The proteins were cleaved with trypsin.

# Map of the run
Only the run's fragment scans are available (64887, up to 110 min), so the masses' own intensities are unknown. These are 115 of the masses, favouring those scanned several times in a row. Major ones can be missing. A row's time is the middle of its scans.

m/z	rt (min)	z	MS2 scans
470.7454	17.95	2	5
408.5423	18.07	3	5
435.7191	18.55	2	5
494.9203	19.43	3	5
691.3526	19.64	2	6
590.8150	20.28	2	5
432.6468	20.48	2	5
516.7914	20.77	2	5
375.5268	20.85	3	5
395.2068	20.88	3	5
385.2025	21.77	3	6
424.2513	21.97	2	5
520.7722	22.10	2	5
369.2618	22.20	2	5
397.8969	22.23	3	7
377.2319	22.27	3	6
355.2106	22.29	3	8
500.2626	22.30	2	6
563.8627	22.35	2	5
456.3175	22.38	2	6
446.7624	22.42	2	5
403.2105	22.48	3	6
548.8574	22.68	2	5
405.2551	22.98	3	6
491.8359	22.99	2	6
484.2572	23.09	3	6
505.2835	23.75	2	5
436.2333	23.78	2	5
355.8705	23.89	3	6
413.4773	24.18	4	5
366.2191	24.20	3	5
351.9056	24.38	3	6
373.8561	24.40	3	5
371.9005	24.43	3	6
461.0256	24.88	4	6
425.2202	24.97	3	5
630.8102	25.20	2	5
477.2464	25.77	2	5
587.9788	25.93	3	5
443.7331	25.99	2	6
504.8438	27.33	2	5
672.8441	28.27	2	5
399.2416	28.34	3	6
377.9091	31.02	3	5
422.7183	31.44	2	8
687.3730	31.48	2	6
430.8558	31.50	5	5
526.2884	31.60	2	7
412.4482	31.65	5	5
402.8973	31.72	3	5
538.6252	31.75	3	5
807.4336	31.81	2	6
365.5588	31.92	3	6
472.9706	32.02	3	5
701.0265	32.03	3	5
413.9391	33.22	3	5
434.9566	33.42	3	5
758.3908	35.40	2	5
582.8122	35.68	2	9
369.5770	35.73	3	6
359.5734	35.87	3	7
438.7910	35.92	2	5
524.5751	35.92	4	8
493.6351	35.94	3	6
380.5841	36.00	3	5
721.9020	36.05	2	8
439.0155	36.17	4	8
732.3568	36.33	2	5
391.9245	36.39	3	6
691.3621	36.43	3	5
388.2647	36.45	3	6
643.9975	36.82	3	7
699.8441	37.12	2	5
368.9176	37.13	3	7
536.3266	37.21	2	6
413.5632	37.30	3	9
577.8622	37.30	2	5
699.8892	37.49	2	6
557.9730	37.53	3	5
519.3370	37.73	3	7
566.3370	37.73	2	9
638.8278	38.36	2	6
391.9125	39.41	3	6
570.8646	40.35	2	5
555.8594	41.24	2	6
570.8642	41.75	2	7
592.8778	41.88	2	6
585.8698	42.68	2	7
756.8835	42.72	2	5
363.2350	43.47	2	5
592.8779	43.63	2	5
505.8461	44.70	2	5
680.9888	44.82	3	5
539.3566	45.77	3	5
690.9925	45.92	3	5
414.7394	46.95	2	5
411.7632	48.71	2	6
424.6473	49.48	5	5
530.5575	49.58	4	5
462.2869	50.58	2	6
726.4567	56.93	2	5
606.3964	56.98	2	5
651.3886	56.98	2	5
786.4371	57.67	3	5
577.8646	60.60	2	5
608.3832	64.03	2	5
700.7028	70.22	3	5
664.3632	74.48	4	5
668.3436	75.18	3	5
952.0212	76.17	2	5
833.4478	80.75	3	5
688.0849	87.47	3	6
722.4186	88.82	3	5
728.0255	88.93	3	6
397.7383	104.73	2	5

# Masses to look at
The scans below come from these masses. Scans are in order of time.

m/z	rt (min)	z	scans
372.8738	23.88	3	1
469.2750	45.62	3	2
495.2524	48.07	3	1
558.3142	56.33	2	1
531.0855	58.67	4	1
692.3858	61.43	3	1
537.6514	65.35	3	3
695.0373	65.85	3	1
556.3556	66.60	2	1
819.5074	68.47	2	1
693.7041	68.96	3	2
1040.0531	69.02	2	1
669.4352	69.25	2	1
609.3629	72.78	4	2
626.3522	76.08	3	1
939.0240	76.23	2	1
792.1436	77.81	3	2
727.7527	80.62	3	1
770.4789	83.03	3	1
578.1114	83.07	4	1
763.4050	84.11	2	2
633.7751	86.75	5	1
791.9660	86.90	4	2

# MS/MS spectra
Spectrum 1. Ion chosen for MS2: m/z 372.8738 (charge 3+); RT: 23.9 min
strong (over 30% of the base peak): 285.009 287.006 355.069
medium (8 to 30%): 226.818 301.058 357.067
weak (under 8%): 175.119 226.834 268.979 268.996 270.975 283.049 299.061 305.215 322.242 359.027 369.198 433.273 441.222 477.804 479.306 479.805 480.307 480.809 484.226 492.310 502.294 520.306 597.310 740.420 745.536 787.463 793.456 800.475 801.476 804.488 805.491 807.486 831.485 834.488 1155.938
Matches:
* [TMTpro]-QSLDGHR (high, 90%)
Identified fragments: 175.12 is y1 | 305.22 is tag ion | 369.20 is y3 | 433.27 is b1 | 484.23 is y4 | 492.31 is a2 | 502.29 is b2-H2O | 520.31 is b2 | 597.31 is y5

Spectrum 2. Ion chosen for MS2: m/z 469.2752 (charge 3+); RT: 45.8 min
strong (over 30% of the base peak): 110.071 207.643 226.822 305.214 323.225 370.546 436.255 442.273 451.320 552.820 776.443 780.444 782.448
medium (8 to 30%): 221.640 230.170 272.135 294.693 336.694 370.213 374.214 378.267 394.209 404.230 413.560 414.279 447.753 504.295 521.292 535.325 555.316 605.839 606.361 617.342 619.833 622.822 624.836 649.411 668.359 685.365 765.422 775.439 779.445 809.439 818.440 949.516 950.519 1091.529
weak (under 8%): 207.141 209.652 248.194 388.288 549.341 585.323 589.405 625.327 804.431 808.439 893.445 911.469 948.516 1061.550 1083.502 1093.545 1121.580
Matches:
* [TMTpro]-MIGPDHK[TMTpro] (high, 95%)
Identified fragments: 110.07 is H immonium | 294.69 is y2^2 | 305.21 is tag ion | 436.26 is b1 | 451.32 is y1 | 549.34 is b2 | 606.36 is b3 | 782.45 is y4-H2O | 818.44 is b5

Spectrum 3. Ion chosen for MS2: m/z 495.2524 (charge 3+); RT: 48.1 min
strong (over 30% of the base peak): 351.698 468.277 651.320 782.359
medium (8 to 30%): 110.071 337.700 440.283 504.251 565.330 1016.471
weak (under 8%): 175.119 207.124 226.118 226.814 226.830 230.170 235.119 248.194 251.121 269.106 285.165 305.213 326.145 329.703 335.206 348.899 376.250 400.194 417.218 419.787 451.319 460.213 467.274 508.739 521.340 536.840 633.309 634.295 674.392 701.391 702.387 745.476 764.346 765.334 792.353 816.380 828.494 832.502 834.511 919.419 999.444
Matches:
* [TMTpro]-YPHMFSGGQR (very high, 99%)
Identified fragments: 110.07 is H immonium | 175.12 is y1 | 207.12 is int PH-CO | 235.12 is int PH | 269.11 is int HM | 285.17 is y2-H2O | 305.21 is tag ion | 351.70 is b3^2 | 400.19 is y4-NH3 | 417.22 is y4 | 440.28 is a1 | 460.21 is y8^2 | 468.28 is b1 | 504.25 is y5 | 508.74 is y9^2 | 565.33 is b2 | 633.31 is y6-H2O | 634.30 is y6-NH3 | 651.32 is y6 | 674.39 is a3 | 702.39 is b3 | 764.35 is y7-H2O | 765.33 is y7-NH3 | 782.36 is y7 | 919.42 is y8 | 999.44 is y9-NH3 | 1016.47 is y9

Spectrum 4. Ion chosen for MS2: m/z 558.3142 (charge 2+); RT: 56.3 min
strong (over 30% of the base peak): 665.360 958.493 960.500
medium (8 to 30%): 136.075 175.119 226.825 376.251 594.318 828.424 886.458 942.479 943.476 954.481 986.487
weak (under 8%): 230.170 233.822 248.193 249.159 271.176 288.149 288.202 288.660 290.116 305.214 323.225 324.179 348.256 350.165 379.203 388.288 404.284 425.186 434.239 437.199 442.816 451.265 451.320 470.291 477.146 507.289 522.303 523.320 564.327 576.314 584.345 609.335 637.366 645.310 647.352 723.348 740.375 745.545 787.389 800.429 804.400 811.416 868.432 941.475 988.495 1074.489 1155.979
Matches:
* [TMTpro]-AMSAYLR (very high, 99%)
Identified fragments: 136.08 is Y immonium | 175.12 is y1 | 271.18 is y2-NH3 | 288.20 is y2 | 290.12 is int MSA | 305.21 is tag ion | 348.26 is a1 | 376.25 is b1 | 434.24 is y3-NH3 | 451.27 is y3 | 507.29 is b2 | 522.30 is y4 | 576.31 is b3-H2O | 594.32 is b3 | 609.34 is y5 | 637.37 is a4 | 647.35 is b4-H2O | 665.36 is b4 | 723.35 is y6-NH3 | 740.38 is y6 | 800.43 is a5 | 828.42 is b5

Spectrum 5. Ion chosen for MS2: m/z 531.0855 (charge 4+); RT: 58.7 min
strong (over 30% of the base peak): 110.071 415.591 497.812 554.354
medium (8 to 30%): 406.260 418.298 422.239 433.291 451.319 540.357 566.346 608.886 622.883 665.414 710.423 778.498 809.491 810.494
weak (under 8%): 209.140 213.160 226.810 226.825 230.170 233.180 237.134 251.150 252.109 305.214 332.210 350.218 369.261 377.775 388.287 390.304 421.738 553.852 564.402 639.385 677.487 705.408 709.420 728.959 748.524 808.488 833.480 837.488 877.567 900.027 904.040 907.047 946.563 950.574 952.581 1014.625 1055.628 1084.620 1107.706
Matches:
* [TMTpro]-K[TMTpro]QEIHVLVDK[TMTpro] (low, 60%)
* [TMTpro]-K[TMTpro]QEIHVIVDK[TMTpro] (very low, 35%)
The I/L forms fit the peaks equally well.
Identified fragments under the best match: 110.07 is H immonium | 209.14 is int HV-CO | 213.16 is int VL | 237.13 is int HV | 251.15 is int IH | 305.21 is tag ion | 350.22 is int IHV | 369.26 is b1^2 | 415.59 is b5^3 | 433.29 is b2^2 | 451.32 is y1 | 497.81 is b3^2 | 554.35 is b4^2 | 566.35 is y2 | 622.88 is b5^2 | 665.41 is y3 | 728.96 is b7^2 | 778.50 is y4 | 877.57 is y5 | 1014.63 is y6 | 1107.71 is b4

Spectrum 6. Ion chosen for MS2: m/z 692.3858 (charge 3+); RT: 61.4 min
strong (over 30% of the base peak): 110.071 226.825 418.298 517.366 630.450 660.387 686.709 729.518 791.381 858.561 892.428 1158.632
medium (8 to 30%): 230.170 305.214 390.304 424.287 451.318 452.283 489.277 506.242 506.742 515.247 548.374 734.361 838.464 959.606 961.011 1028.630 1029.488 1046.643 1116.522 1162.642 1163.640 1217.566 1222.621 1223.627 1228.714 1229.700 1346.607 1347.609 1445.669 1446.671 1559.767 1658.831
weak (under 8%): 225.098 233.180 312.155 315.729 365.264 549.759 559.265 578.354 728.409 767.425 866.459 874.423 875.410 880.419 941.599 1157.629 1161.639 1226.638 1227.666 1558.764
Matches:
* [TMTpro]-IVLVETSHTGNMGSVAR (high, 90%)
Identified fragments: 110.07 is H immonium | 225.10 is int SH | 305.21 is tag ion | 390.30 is a1 | 418.30 is b1 | 489.28 is y5 | 506.24 is y10-H2O^2 | 506.74 is y10-H2O^2+i | 515.25 is y10^2 | 517.37 is b2 | 549.76 is y11-H2O^2 | 630.45 is b3 | 686.71 is parent-NH3^3 | 728.41 is b11^2 | 729.52 is b4 | 734.36 is y7 | 791.38 is y8 | 858.56 is b5 | 874.42 is y9-H2O | 875.41 is y9-NH3 | 892.43 is y9 | 941.60 is b6-H2O | 959.61 is b6 | 1028.63 is b7-H2O | 1029.49 is y10 | 1046.64 is b7 | 1116.52 is y11 | 1217.57 is y12 | 1346.61 is y13 | 1347.61 is y13+i | 1445.67 is y14 | 1446.67 is y14+i | 1558.76 is y15 | 1559.77 is y15+i

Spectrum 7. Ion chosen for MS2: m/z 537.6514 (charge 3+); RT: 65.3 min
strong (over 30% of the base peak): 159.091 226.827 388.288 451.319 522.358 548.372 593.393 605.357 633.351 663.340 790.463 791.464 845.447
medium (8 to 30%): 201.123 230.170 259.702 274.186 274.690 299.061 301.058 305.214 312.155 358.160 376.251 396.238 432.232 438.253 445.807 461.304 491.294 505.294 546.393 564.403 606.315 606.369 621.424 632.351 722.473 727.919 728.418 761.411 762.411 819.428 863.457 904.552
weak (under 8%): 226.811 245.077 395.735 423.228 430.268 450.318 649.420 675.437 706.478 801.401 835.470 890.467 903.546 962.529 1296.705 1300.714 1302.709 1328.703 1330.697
Matches:
* [TMTpro]-WN[Deamidated]GVTVTPK[TMTpro] (very high, 99%)
Identified fragments: 159.09 is W immonium | 274.69 is y2^2 | 305.21 is tag ion | 451.32 is y1 | 491.29 is b1 | 548.37 is y2 | 606.32 is b2 | 649.42 is y3 | 663.34 is b3 | 762.41 is b4 | 845.45 is b5-H2O | 863.46 is b5 | 962.53 is b6

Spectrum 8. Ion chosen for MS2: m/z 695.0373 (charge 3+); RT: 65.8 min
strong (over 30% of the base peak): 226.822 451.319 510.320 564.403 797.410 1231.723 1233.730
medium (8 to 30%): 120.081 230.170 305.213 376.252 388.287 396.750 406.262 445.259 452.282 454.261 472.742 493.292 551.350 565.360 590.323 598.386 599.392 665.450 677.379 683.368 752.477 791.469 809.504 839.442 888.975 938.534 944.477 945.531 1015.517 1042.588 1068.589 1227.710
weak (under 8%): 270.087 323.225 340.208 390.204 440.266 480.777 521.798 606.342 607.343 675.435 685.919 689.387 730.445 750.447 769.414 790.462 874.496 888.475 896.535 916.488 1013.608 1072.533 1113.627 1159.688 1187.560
Matches:
* [TMTpro]-TSW[Trp->Kynurenin]NFAGDSGSTIK[TMTpro] (high, 90%)
Identified fragments: 120.08 is F immonium | 305.21 is tag ion | 406.26 is b1 | 451.32 is y1 | 493.29 is b2 | 564.40 is y2 | 665.45 is y3 | 683.37 is b3 | 752.48 is y4 | 769.41 is a4 | 797.41 is b4 | 809.50 is y5 | 896.54 is y6 | 916.49 is a5 | 944.48 is b5 | 1015.52 is b6 | 1068.59 is y8 | 1072.53 is b7 | 1187.56 is b8

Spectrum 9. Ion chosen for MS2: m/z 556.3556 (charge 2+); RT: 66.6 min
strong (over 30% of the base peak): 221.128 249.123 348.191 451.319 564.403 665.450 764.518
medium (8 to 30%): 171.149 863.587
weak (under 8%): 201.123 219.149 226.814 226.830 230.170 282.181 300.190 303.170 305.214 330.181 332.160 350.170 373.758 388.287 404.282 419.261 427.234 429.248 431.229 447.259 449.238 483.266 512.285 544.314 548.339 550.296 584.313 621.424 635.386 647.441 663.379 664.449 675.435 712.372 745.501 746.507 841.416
Matches:
* TFVVTLK[TMTpro] (very high, 98%)
Identified fragments: 201.12 is int VT | 221.13 is a2 | 249.12 is b2 | 282.18 is int VVT-H2O | 300.19 is int VVT | 305.21 is tag ion | 330.18 is b3-H2O | 348.19 is b3 | 373.76 is y4-H2O^2 | 419.26 is a4 | 429.25 is b4-H2O | 447.26 is b4 | 451.32 is y1 | 564.40 is y2 | 647.44 is y3-H2O | 665.45 is y3 | 746.51 is y4-H2O | 764.52 is y4 | 863.59 is y5

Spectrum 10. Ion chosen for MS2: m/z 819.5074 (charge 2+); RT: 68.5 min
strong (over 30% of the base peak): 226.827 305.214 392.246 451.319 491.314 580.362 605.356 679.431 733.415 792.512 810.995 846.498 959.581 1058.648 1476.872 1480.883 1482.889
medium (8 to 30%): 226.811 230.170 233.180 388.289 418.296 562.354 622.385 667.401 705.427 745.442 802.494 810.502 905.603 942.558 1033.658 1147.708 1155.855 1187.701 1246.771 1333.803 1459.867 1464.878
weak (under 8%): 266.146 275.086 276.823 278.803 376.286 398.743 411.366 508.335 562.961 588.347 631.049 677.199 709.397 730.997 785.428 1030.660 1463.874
Matches:
* [TMTpro]-SVNQLLVEK[TMTpro] (very high, 99%)
Identified fragments: 305.21 is tag ion | 392.25 is b1 | 451.32 is y1 | 491.31 is b2 | 562.35 is y2-H2O | 580.36 is y2 | 605.36 is b3 | 679.43 is y3 | 733.42 is b4 | 792.51 is y4 | 810.50 is parent-H2O^2 | 811.00 is parent-NH3^2 | 846.50 is b5 | 905.60 is y5 | 942.56 is b6-NH3 | 959.58 is b6 | 1030.66 is a7 | 1033.66 is y6 | 1058.65 is b7 | 1147.71 is y7 | 1187.70 is b8 | 1246.77 is y8

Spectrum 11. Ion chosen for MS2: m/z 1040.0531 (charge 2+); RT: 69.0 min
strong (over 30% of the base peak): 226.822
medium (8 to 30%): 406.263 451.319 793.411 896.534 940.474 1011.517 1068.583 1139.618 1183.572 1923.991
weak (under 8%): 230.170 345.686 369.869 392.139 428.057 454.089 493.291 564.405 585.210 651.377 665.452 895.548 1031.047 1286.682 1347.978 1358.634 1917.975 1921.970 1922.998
Against scan 8, this peptide measures about 4.00 Da lighter. Recurring here: that scan's b1, b2, y1, y2, y3, y6 and y8. Moved by the same mass: scan 8's b4 to 793.41, b5 to 940.47, b6 to 1011.52, b8 to 1183.57.
Matches:
* [TMTpro]-TSWNFAGDSGSTIK[TMTpro] (very high, 99%)
Identified fragments: 406.26 is b1 | 451.32 is y1 | 493.29 is b2 | 564.41 is y2 | 651.38 is a3 | 665.45 is y3 | 793.41 is b4 | 896.53 is y6 | 940.47 is b5 | 1011.52 is b6 | 1031.05 is parent-H2O^2 | 1068.58 is y8 | 1139.62 is y9 | 1183.57 is b8 | 1286.68 is y10

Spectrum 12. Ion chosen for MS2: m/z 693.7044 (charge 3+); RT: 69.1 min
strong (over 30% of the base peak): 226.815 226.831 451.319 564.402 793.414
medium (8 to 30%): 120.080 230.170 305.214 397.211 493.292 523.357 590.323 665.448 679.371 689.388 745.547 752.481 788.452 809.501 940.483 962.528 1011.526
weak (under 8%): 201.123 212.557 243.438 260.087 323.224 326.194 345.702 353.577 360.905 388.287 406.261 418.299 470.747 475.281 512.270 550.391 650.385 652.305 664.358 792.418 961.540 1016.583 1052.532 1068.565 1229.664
Same neutral mass as scan 11, at another charge and at about the same time. Recurring here: that scan's b1, b2, b4, b5, b6, y1, y2 and y3.
Matches:
* [TMTpro]-TSWNFAGDSGSTIK[TMTpro] (very high, 99%)
Identified fragments: 120.08 is F immonium | 260.09 is int GDS | 305.21 is tag ion | 406.26 is b1 | 451.32 is y1 | 475.28 is b2-H2O | 493.29 is b2 | 564.40 is y2 | 665.45 is y3 | 679.37 is b3 | 752.48 is y4 | 793.41 is b4 | 809.50 is y5 | 940.48 is b5 | 1011.53 is b6

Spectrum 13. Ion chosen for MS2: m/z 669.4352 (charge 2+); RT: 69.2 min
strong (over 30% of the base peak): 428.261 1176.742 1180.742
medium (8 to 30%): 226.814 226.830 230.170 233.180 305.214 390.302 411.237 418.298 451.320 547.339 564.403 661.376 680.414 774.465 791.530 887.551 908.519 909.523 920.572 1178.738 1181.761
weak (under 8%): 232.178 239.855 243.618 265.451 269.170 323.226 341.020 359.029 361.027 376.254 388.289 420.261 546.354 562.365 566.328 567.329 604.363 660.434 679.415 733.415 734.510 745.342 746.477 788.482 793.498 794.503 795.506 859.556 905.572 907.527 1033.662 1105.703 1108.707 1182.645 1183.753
Matches:
* [TMTpro]-LEGGLLK[TMTpro] (very high, 99%)
Identified fragments: 305.21 is tag ion | 390.30 is a1 | 418.30 is b1 | 451.32 is y1 | 547.34 is b2 | 564.40 is y2 | 604.36 is b3 | 660.43 is parent-H2O^2 | 661.38 is b4 | 734.51 is y4 | 746.48 is a5 | 774.47 is b5 | 791.53 is y5 | 859.56 is a6 | 887.55 is b6 | 920.57 is y6

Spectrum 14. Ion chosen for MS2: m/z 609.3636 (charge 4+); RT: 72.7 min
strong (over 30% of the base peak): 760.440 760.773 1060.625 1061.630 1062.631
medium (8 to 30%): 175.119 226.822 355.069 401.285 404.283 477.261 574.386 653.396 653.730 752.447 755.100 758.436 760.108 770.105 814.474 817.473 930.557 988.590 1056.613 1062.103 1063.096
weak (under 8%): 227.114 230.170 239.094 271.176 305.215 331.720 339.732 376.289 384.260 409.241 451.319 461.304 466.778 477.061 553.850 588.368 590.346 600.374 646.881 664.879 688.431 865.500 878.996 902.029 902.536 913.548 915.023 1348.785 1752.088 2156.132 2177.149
Matches:
* [TMTpro]-GDLVSRPIGEVLSEAK[TMTpro]R (very high, 99%)
Identified fragments: 175.12 is y1 | 226.82 is y3^3 | 305.22 is tag ion | 339.73 is y3^2 | 466.78 is b6^2 | 477.26 is b2 | 553.85 is y7^2 | 590.35 is b3 | 646.88 is y9^2 | 653.40 is y15^3 | 653.73 is y15^3+i | 664.88 is b10^2 | 758.44 is b5-H2O | 814.47 is b13^2 | 879.00 is b14^2
Probable second peptide in the scan: [TMTpro]-VGINELLR, charge 2, m/z 609.38; its peaks: 401.29 is y3 | 461.30 is b2 | 574.39 is b3 | 688.43 is b4 | 817.47 is b5 | 930.56 is b6

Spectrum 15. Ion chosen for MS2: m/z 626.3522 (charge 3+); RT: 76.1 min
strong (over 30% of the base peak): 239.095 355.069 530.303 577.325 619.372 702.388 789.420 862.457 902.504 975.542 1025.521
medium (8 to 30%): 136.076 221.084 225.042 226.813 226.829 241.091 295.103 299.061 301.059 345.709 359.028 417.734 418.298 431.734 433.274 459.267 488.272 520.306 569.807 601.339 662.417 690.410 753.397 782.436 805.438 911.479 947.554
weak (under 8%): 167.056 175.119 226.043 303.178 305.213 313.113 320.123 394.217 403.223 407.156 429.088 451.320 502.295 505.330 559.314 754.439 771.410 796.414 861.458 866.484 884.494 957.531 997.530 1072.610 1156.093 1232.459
Matches:
* [TMTpro]-GASGIDGLLSTAAGVQR (low, 50%)
* [TMTpro]-GASGIDGLISTAAGVQR (low, 50%)
The I/L forms fit the peaks equally well.
Identified fragments under the best match: 175.12 is y1 | 303.18 is y2 | 305.21 is tag ion | 433.27 is b2 | 459.27 is y4 | 502.30 is b3-H2O | 520.31 is b3 | 530.30 is y5 | 559.31 is b4-H2O | 577.33 is b4 | 601.34 is y6 | 662.42 is a5 | 690.41 is b5 | 702.39 is y7 | 771.41 is y8-H2O | 789.42 is y8 | 805.44 is b6 | 862.46 is b7 | 884.49 is y9-H2O | 902.50 is y9 | 957.53 is b8-H2O | 975.54 is b8 | 1072.61 is y11

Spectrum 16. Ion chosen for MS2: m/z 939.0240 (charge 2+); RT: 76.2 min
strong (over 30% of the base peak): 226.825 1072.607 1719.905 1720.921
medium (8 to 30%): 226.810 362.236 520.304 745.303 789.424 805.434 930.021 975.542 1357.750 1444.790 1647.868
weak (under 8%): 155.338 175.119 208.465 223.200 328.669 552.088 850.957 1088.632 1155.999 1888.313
Matches:
* [TMTpro]-GASGIDGLLSTAAGVQR (low, 45%)
* [TMTpro]-GASGIDGLISTAAGVQR (low, 45%)
The I/L forms fit the peaks equally well.
Identified fragments under the best match: 175.12 is y1 | 362.24 is b1 | 520.30 is b3 | 789.42 is y8 | 805.43 is b6 | 930.02 is parent-H2O^2 | 975.54 is b8 | 1072.61 is y11 | 1088.63 is b9 | 1357.75 is y14 | 1444.79 is y15

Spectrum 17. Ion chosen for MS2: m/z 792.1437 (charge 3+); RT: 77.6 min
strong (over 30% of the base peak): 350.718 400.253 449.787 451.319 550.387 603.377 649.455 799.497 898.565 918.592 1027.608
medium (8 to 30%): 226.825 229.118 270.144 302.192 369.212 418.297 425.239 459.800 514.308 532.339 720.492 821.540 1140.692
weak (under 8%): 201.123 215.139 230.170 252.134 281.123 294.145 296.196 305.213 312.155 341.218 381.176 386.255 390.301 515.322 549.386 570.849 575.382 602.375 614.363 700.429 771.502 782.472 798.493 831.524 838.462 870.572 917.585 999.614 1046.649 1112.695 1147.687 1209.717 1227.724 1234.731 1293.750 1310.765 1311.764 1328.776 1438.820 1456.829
Matches:
* [TMTpro]-INAPVVEISTQPTAVVK[TMTpro] (very high, 99%)
Identified fragments: 201.12 is int IS | 229.12 is int VE | 252.13 is int PTA-H2O | 270.14 is int PTA | 296.20 is int PVV | 305.21 is tag ion | 369.21 is int PTAV | 390.30 is a1 | 418.30 is b1 | 425.24 is int PVVE | 451.32 is y1 | 459.80 is y6^2 | 532.34 is b2 | 550.39 is y2 | 575.38 is a3 | 603.38 is b3 | 649.46 is y3 | 700.43 is b4 | 720.49 is y4 | 771.50 is a5 | 782.47 is b5-NH3 | 799.50 is b5 | 821.54 is y5 | 870.57 is a6 | 898.57 is b6 | 918.59 is y6 | 999.61 is a7 | 1027.61 is b7 | 1046.65 is y7 | 1112.70 is a8 | 1140.69 is b8 | 1147.69 is y8 | 1209.72 is b9-H2O | 1227.72 is b9 | 1234.73 is y9 | 1310.77 is b10-H2O | 1311.76 is b10-H2O+i | 1328.78 is b10 | 1438.82 is b11-H2O | 1456.83 is b11

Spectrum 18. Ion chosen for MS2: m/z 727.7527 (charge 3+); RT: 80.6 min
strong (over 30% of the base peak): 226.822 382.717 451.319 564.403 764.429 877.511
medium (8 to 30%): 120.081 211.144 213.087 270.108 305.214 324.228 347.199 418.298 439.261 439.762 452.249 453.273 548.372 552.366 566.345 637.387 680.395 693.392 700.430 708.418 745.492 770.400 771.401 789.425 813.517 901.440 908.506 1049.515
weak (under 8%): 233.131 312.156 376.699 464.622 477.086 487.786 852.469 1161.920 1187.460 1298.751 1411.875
Matches:
* [TMTpro]-M[Oxidation]LQALPLIESGAADK[TMTpro] (very high, 99%)
Identified fragments: 305.21 is tag ion | 324.23 is int LPL | 451.32 is y1 | 452.25 is b1 | 453.27 is int PLIE | 566.35 is y2 | 637.39 is y3 | 693.39 is b3 | 700.43 is b4-CH4SO | 708.42 is y4 | 764.43 is b4 | 813.52 is b5-CH4SO | 852.47 is y6 | 877.51 is b5

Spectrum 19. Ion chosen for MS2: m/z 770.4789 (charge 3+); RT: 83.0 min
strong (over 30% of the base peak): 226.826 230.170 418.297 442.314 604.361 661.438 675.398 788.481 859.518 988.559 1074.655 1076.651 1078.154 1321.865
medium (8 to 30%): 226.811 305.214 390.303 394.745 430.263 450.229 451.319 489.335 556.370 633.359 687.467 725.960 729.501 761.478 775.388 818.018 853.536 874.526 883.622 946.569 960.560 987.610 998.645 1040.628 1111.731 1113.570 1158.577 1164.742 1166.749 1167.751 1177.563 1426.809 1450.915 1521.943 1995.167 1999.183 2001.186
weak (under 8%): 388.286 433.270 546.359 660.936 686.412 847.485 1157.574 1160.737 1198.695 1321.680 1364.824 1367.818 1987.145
Matches:
* [TMTpro]-LADAIAEPLLDK[TMTpro]K[TMTpro] (very high, 99%)
Identified fragments: 305.21 is tag ion | 390.30 is a1 | 418.30 is b1 | 442.31 is y2^2 | 451.32 is y1 | 489.34 is b2 | 556.37 is y4^2 | 604.36 is b3 | 661.44 is y6^2 | 675.40 is b4 | 725.96 is y7^2 | 761.48 is y8^2 | 788.48 is b5 | 818.02 is y9^2 | 853.54 is y10^2 | 859.52 is b6 | 883.62 is y2 | 946.57 is y12^2 | 960.56 is a7 | 988.56 is b7 | 998.65 is y3 | 1111.73 is y4 | 1198.70 is b9 | 1321.87 is y6 | 1426.81 is b11 | 1450.92 is y7 | 1521.94 is y8
Probable second peptide in the scan: [TMTpro]-QIASLGIYPAVDPLDSTSR, charge 3, m/z 769.75; its peaks: 450.23 is y4 | 546.36 is b2 | 775.39 is y7 | 874.53 is b6 | 987.61 is b7 | 1157.57 is y11

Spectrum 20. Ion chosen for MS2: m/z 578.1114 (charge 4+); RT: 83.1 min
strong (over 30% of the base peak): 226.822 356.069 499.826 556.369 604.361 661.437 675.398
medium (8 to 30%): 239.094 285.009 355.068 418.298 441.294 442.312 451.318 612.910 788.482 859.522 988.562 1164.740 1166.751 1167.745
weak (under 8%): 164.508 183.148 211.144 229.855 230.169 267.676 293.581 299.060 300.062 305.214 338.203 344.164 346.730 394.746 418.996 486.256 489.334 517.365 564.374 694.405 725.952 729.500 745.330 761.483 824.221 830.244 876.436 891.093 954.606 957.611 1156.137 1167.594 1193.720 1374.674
Same neutral mass as scan 19, in a different charge state and at about the same time. Shared peaks include scan 19's b6, b7, y1, y2^2, y4^2, y6^2, y7^2 and y8^2.
Matches:
* [TMTpro]-LADAIAEPLLDK[TMTpro]K[TMTpro] (very high, 99%)
Identified fragments: 183.15 is int PL-CO | 211.14 is int PL | 305.21 is tag ion | 418.30 is b1 | 441.29 is y6^3 | 442.31 is y2^2 | 451.32 is y1 | 489.33 is b2 | 499.83 is y3^2 | 556.37 is y4^2 | 604.36 is b3 | 612.91 is y5^2 | 661.44 is y6^2 | 675.40 is b4 | 725.95 is y7^2 | 761.48 is y8^2 | 788.48 is b5 | 859.52 is b6 | 988.56 is b7

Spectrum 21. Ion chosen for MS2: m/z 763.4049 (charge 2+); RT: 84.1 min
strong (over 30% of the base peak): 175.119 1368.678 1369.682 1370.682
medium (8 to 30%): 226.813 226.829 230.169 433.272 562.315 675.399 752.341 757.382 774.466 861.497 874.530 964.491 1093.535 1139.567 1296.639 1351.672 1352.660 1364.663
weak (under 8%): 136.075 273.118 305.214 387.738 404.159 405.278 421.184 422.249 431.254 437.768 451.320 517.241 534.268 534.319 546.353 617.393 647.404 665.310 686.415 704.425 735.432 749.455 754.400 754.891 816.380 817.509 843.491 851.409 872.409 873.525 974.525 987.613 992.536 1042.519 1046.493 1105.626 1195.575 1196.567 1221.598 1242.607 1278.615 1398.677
Matches:
* [TMTpro]-QELVSMLMDR (very high, 99%)
Identified fragments: 175.12 is y1 | 273.12 is y2-NH3 | 305.21 is tag ion | 404.16 is y3-NH3 | 405.28 is a1 | 421.18 is y3 | 433.27 is b1 | 517.24 is y4-NH3 | 534.27 is y4 | 534.32 is a2 | 562.32 is b2 | 647.40 is a3 | 665.31 is y5 | 675.40 is b3 | 752.34 is y6 | 754.40 is parent-H2O^2 | 754.89 is parent-NH3^2 | 774.47 is b4 | 843.49 is b5-H2O | 851.41 is y7 | 861.50 is b5 | 964.49 is y8 | 974.53 is b6-H2O | 992.54 is b6 | 1093.54 is y9 | 1105.63 is b7

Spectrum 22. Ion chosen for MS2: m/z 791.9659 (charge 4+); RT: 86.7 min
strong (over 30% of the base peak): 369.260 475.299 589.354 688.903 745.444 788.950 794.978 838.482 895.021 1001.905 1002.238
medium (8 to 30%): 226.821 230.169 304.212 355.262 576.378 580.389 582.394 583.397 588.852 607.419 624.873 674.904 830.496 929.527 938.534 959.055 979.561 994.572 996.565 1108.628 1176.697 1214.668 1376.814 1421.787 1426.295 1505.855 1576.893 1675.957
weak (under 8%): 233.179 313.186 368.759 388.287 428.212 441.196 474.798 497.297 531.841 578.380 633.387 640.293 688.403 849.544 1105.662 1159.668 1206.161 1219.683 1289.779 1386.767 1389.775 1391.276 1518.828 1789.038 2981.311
Matches:
* [TMTpro]-K[TMTpro]PDLDAQLVAESIAQQLEK[TMTpro]R (very high, 99%)
Identified fragments: 304.21 is y2^2 | 313.19 is int AQL | 369.26 is b1^2 | 428.21 is int LDAQ | 441.20 is int PDLD | 475.30 is b3^2 | 531.84 is b4^2 | 588.85 is y7^2 | 589.35 is b5^2 | 607.42 is y2 | 624.87 is b6^2 | 640.29 is int PDLDAQ | 688.90 is b7^2 | 745.44 is b8^2 | 788.95 is y11^2 | 794.98 is b9^2 | 830.50 is b10^2 | 838.48 is y12^2 | 849.54 is y4 | 895.02 is b11^2 | 929.53 is b12-H2O^2 | 938.53 is b12^2 | 959.06 is y14^2 | 994.57 is y15^2 | 1105.66 is y6 | 1108.63 is y17^2 | 1159.67 is y7-NH3 | 1176.70 is y7 | 1206.16 is y19-NH3^2 | 1214.67 is y19^2 | 1289.78 is y8 | 1505.86 is y10 | 1576.89 is y11 | 1675.96 is y12 | 1789.04 is b11

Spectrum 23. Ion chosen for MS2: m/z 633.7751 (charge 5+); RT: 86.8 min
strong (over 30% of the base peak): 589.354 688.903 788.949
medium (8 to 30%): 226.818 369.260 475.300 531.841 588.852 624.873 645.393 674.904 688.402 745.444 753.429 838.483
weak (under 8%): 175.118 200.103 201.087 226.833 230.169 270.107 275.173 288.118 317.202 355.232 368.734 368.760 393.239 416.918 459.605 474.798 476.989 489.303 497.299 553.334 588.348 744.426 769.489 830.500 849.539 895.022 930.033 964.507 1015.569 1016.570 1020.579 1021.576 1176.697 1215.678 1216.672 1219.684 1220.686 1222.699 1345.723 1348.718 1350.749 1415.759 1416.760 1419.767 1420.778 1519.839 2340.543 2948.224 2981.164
Same neutral mass as scan 22, in a different charge state and at about the same time. Recurring here: scan 22's b8^2, b10^2, b11^2, y4, y7, y7^2, y11^2 and y12^2.
Matches:
* [TMTpro]-K[TMTpro]PDLDAQLVAESIAQQLEK[TMTpro]R (very high, 99%)
Identified fragments: 175.12 is y1 | 200.10 is int AQ | 201.09 is int AE | 270.11 is int AES-H2O | 288.12 is int AES | 368.73 is y3^2 | 369.26 is b1^2 | 459.61 is y9^3 | 475.30 is b3^2 | 489.30 is y5^2 | 531.84 is b4^2 | 553.33 is y6^2 | 588.85 is y7^2 | 589.35 is b5^2 | 624.87 is b6^2 | 645.39 is y8^2 | 688.90 is b7^2 | 744.43 is y10-H2O^2 | 745.44 is b8^2 | 753.43 is y10^2 | 788.95 is y11^2 | 830.50 is b10^2 | 838.48 is y12^2 | 849.54 is y4 | 895.02 is b11^2 | 1176.70 is y7

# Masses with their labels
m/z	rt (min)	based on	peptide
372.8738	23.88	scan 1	[TMTpro]-QSLDGHR
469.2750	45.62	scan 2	[TMTpro]-MIGPDHK[TMTpro]
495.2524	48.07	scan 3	[TMTpro]-YPHMFSGGQR
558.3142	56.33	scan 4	[TMTpro]-AMSAYLR
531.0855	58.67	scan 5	[TMTpro]-K[TMTpro]QEIHVLVDK[TMTpro] (I or L uncertain)
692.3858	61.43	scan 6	[TMTpro]-IVLVETSHTGNMGSVAR
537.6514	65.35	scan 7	[TMTpro]-WN[Deamidated]GVTVTPK[TMTpro]
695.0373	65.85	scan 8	[TMTpro]-TSW[Trp->Kynurenin]NFAGDSGSTIK[TMTpro]
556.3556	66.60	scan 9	TFVVTLK[TMTpro]
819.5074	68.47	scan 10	[TMTpro]-SVNQLLVEK[TMTpro]
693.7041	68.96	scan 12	[TMTpro]-TSWNFAGDSGSTIK[TMTpro]
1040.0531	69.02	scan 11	[TMTpro]-TSWNFAGDSGSTIK[TMTpro]
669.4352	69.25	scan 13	[TMTpro]-LEGGLLK[TMTpro]
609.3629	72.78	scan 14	[TMTpro]-GDLVSRPIGEVLSEAK[TMTpro]R
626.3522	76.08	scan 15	[TMTpro]-GASGIDGLLSTAAGVQR (I or L uncertain)
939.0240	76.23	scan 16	[TMTpro]-GASGIDGLLSTAAGVQR (I or L uncertain)
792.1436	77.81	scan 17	[TMTpro]-INAPVVEISTQPTAVVK[TMTpro]
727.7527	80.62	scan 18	[TMTpro]-M[Oxidation]LQALPLIESGAADK[TMTpro]
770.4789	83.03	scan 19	[TMTpro]-LADAIAEPLLDK[TMTpro]K[TMTpro]
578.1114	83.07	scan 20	[TMTpro]-LADAIAEPLLDK[TMTpro]K[TMTpro]
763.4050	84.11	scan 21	[TMTpro]-QELVSMLMDR
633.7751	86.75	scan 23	[TMTpro]-K[TMTpro]PDLDAQLVAESIAQQLEK[TMTpro]R
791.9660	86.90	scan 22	[TMTpro]-K[TMTpro]PDLDAQLVAESIAQQLEK[TMTpro]R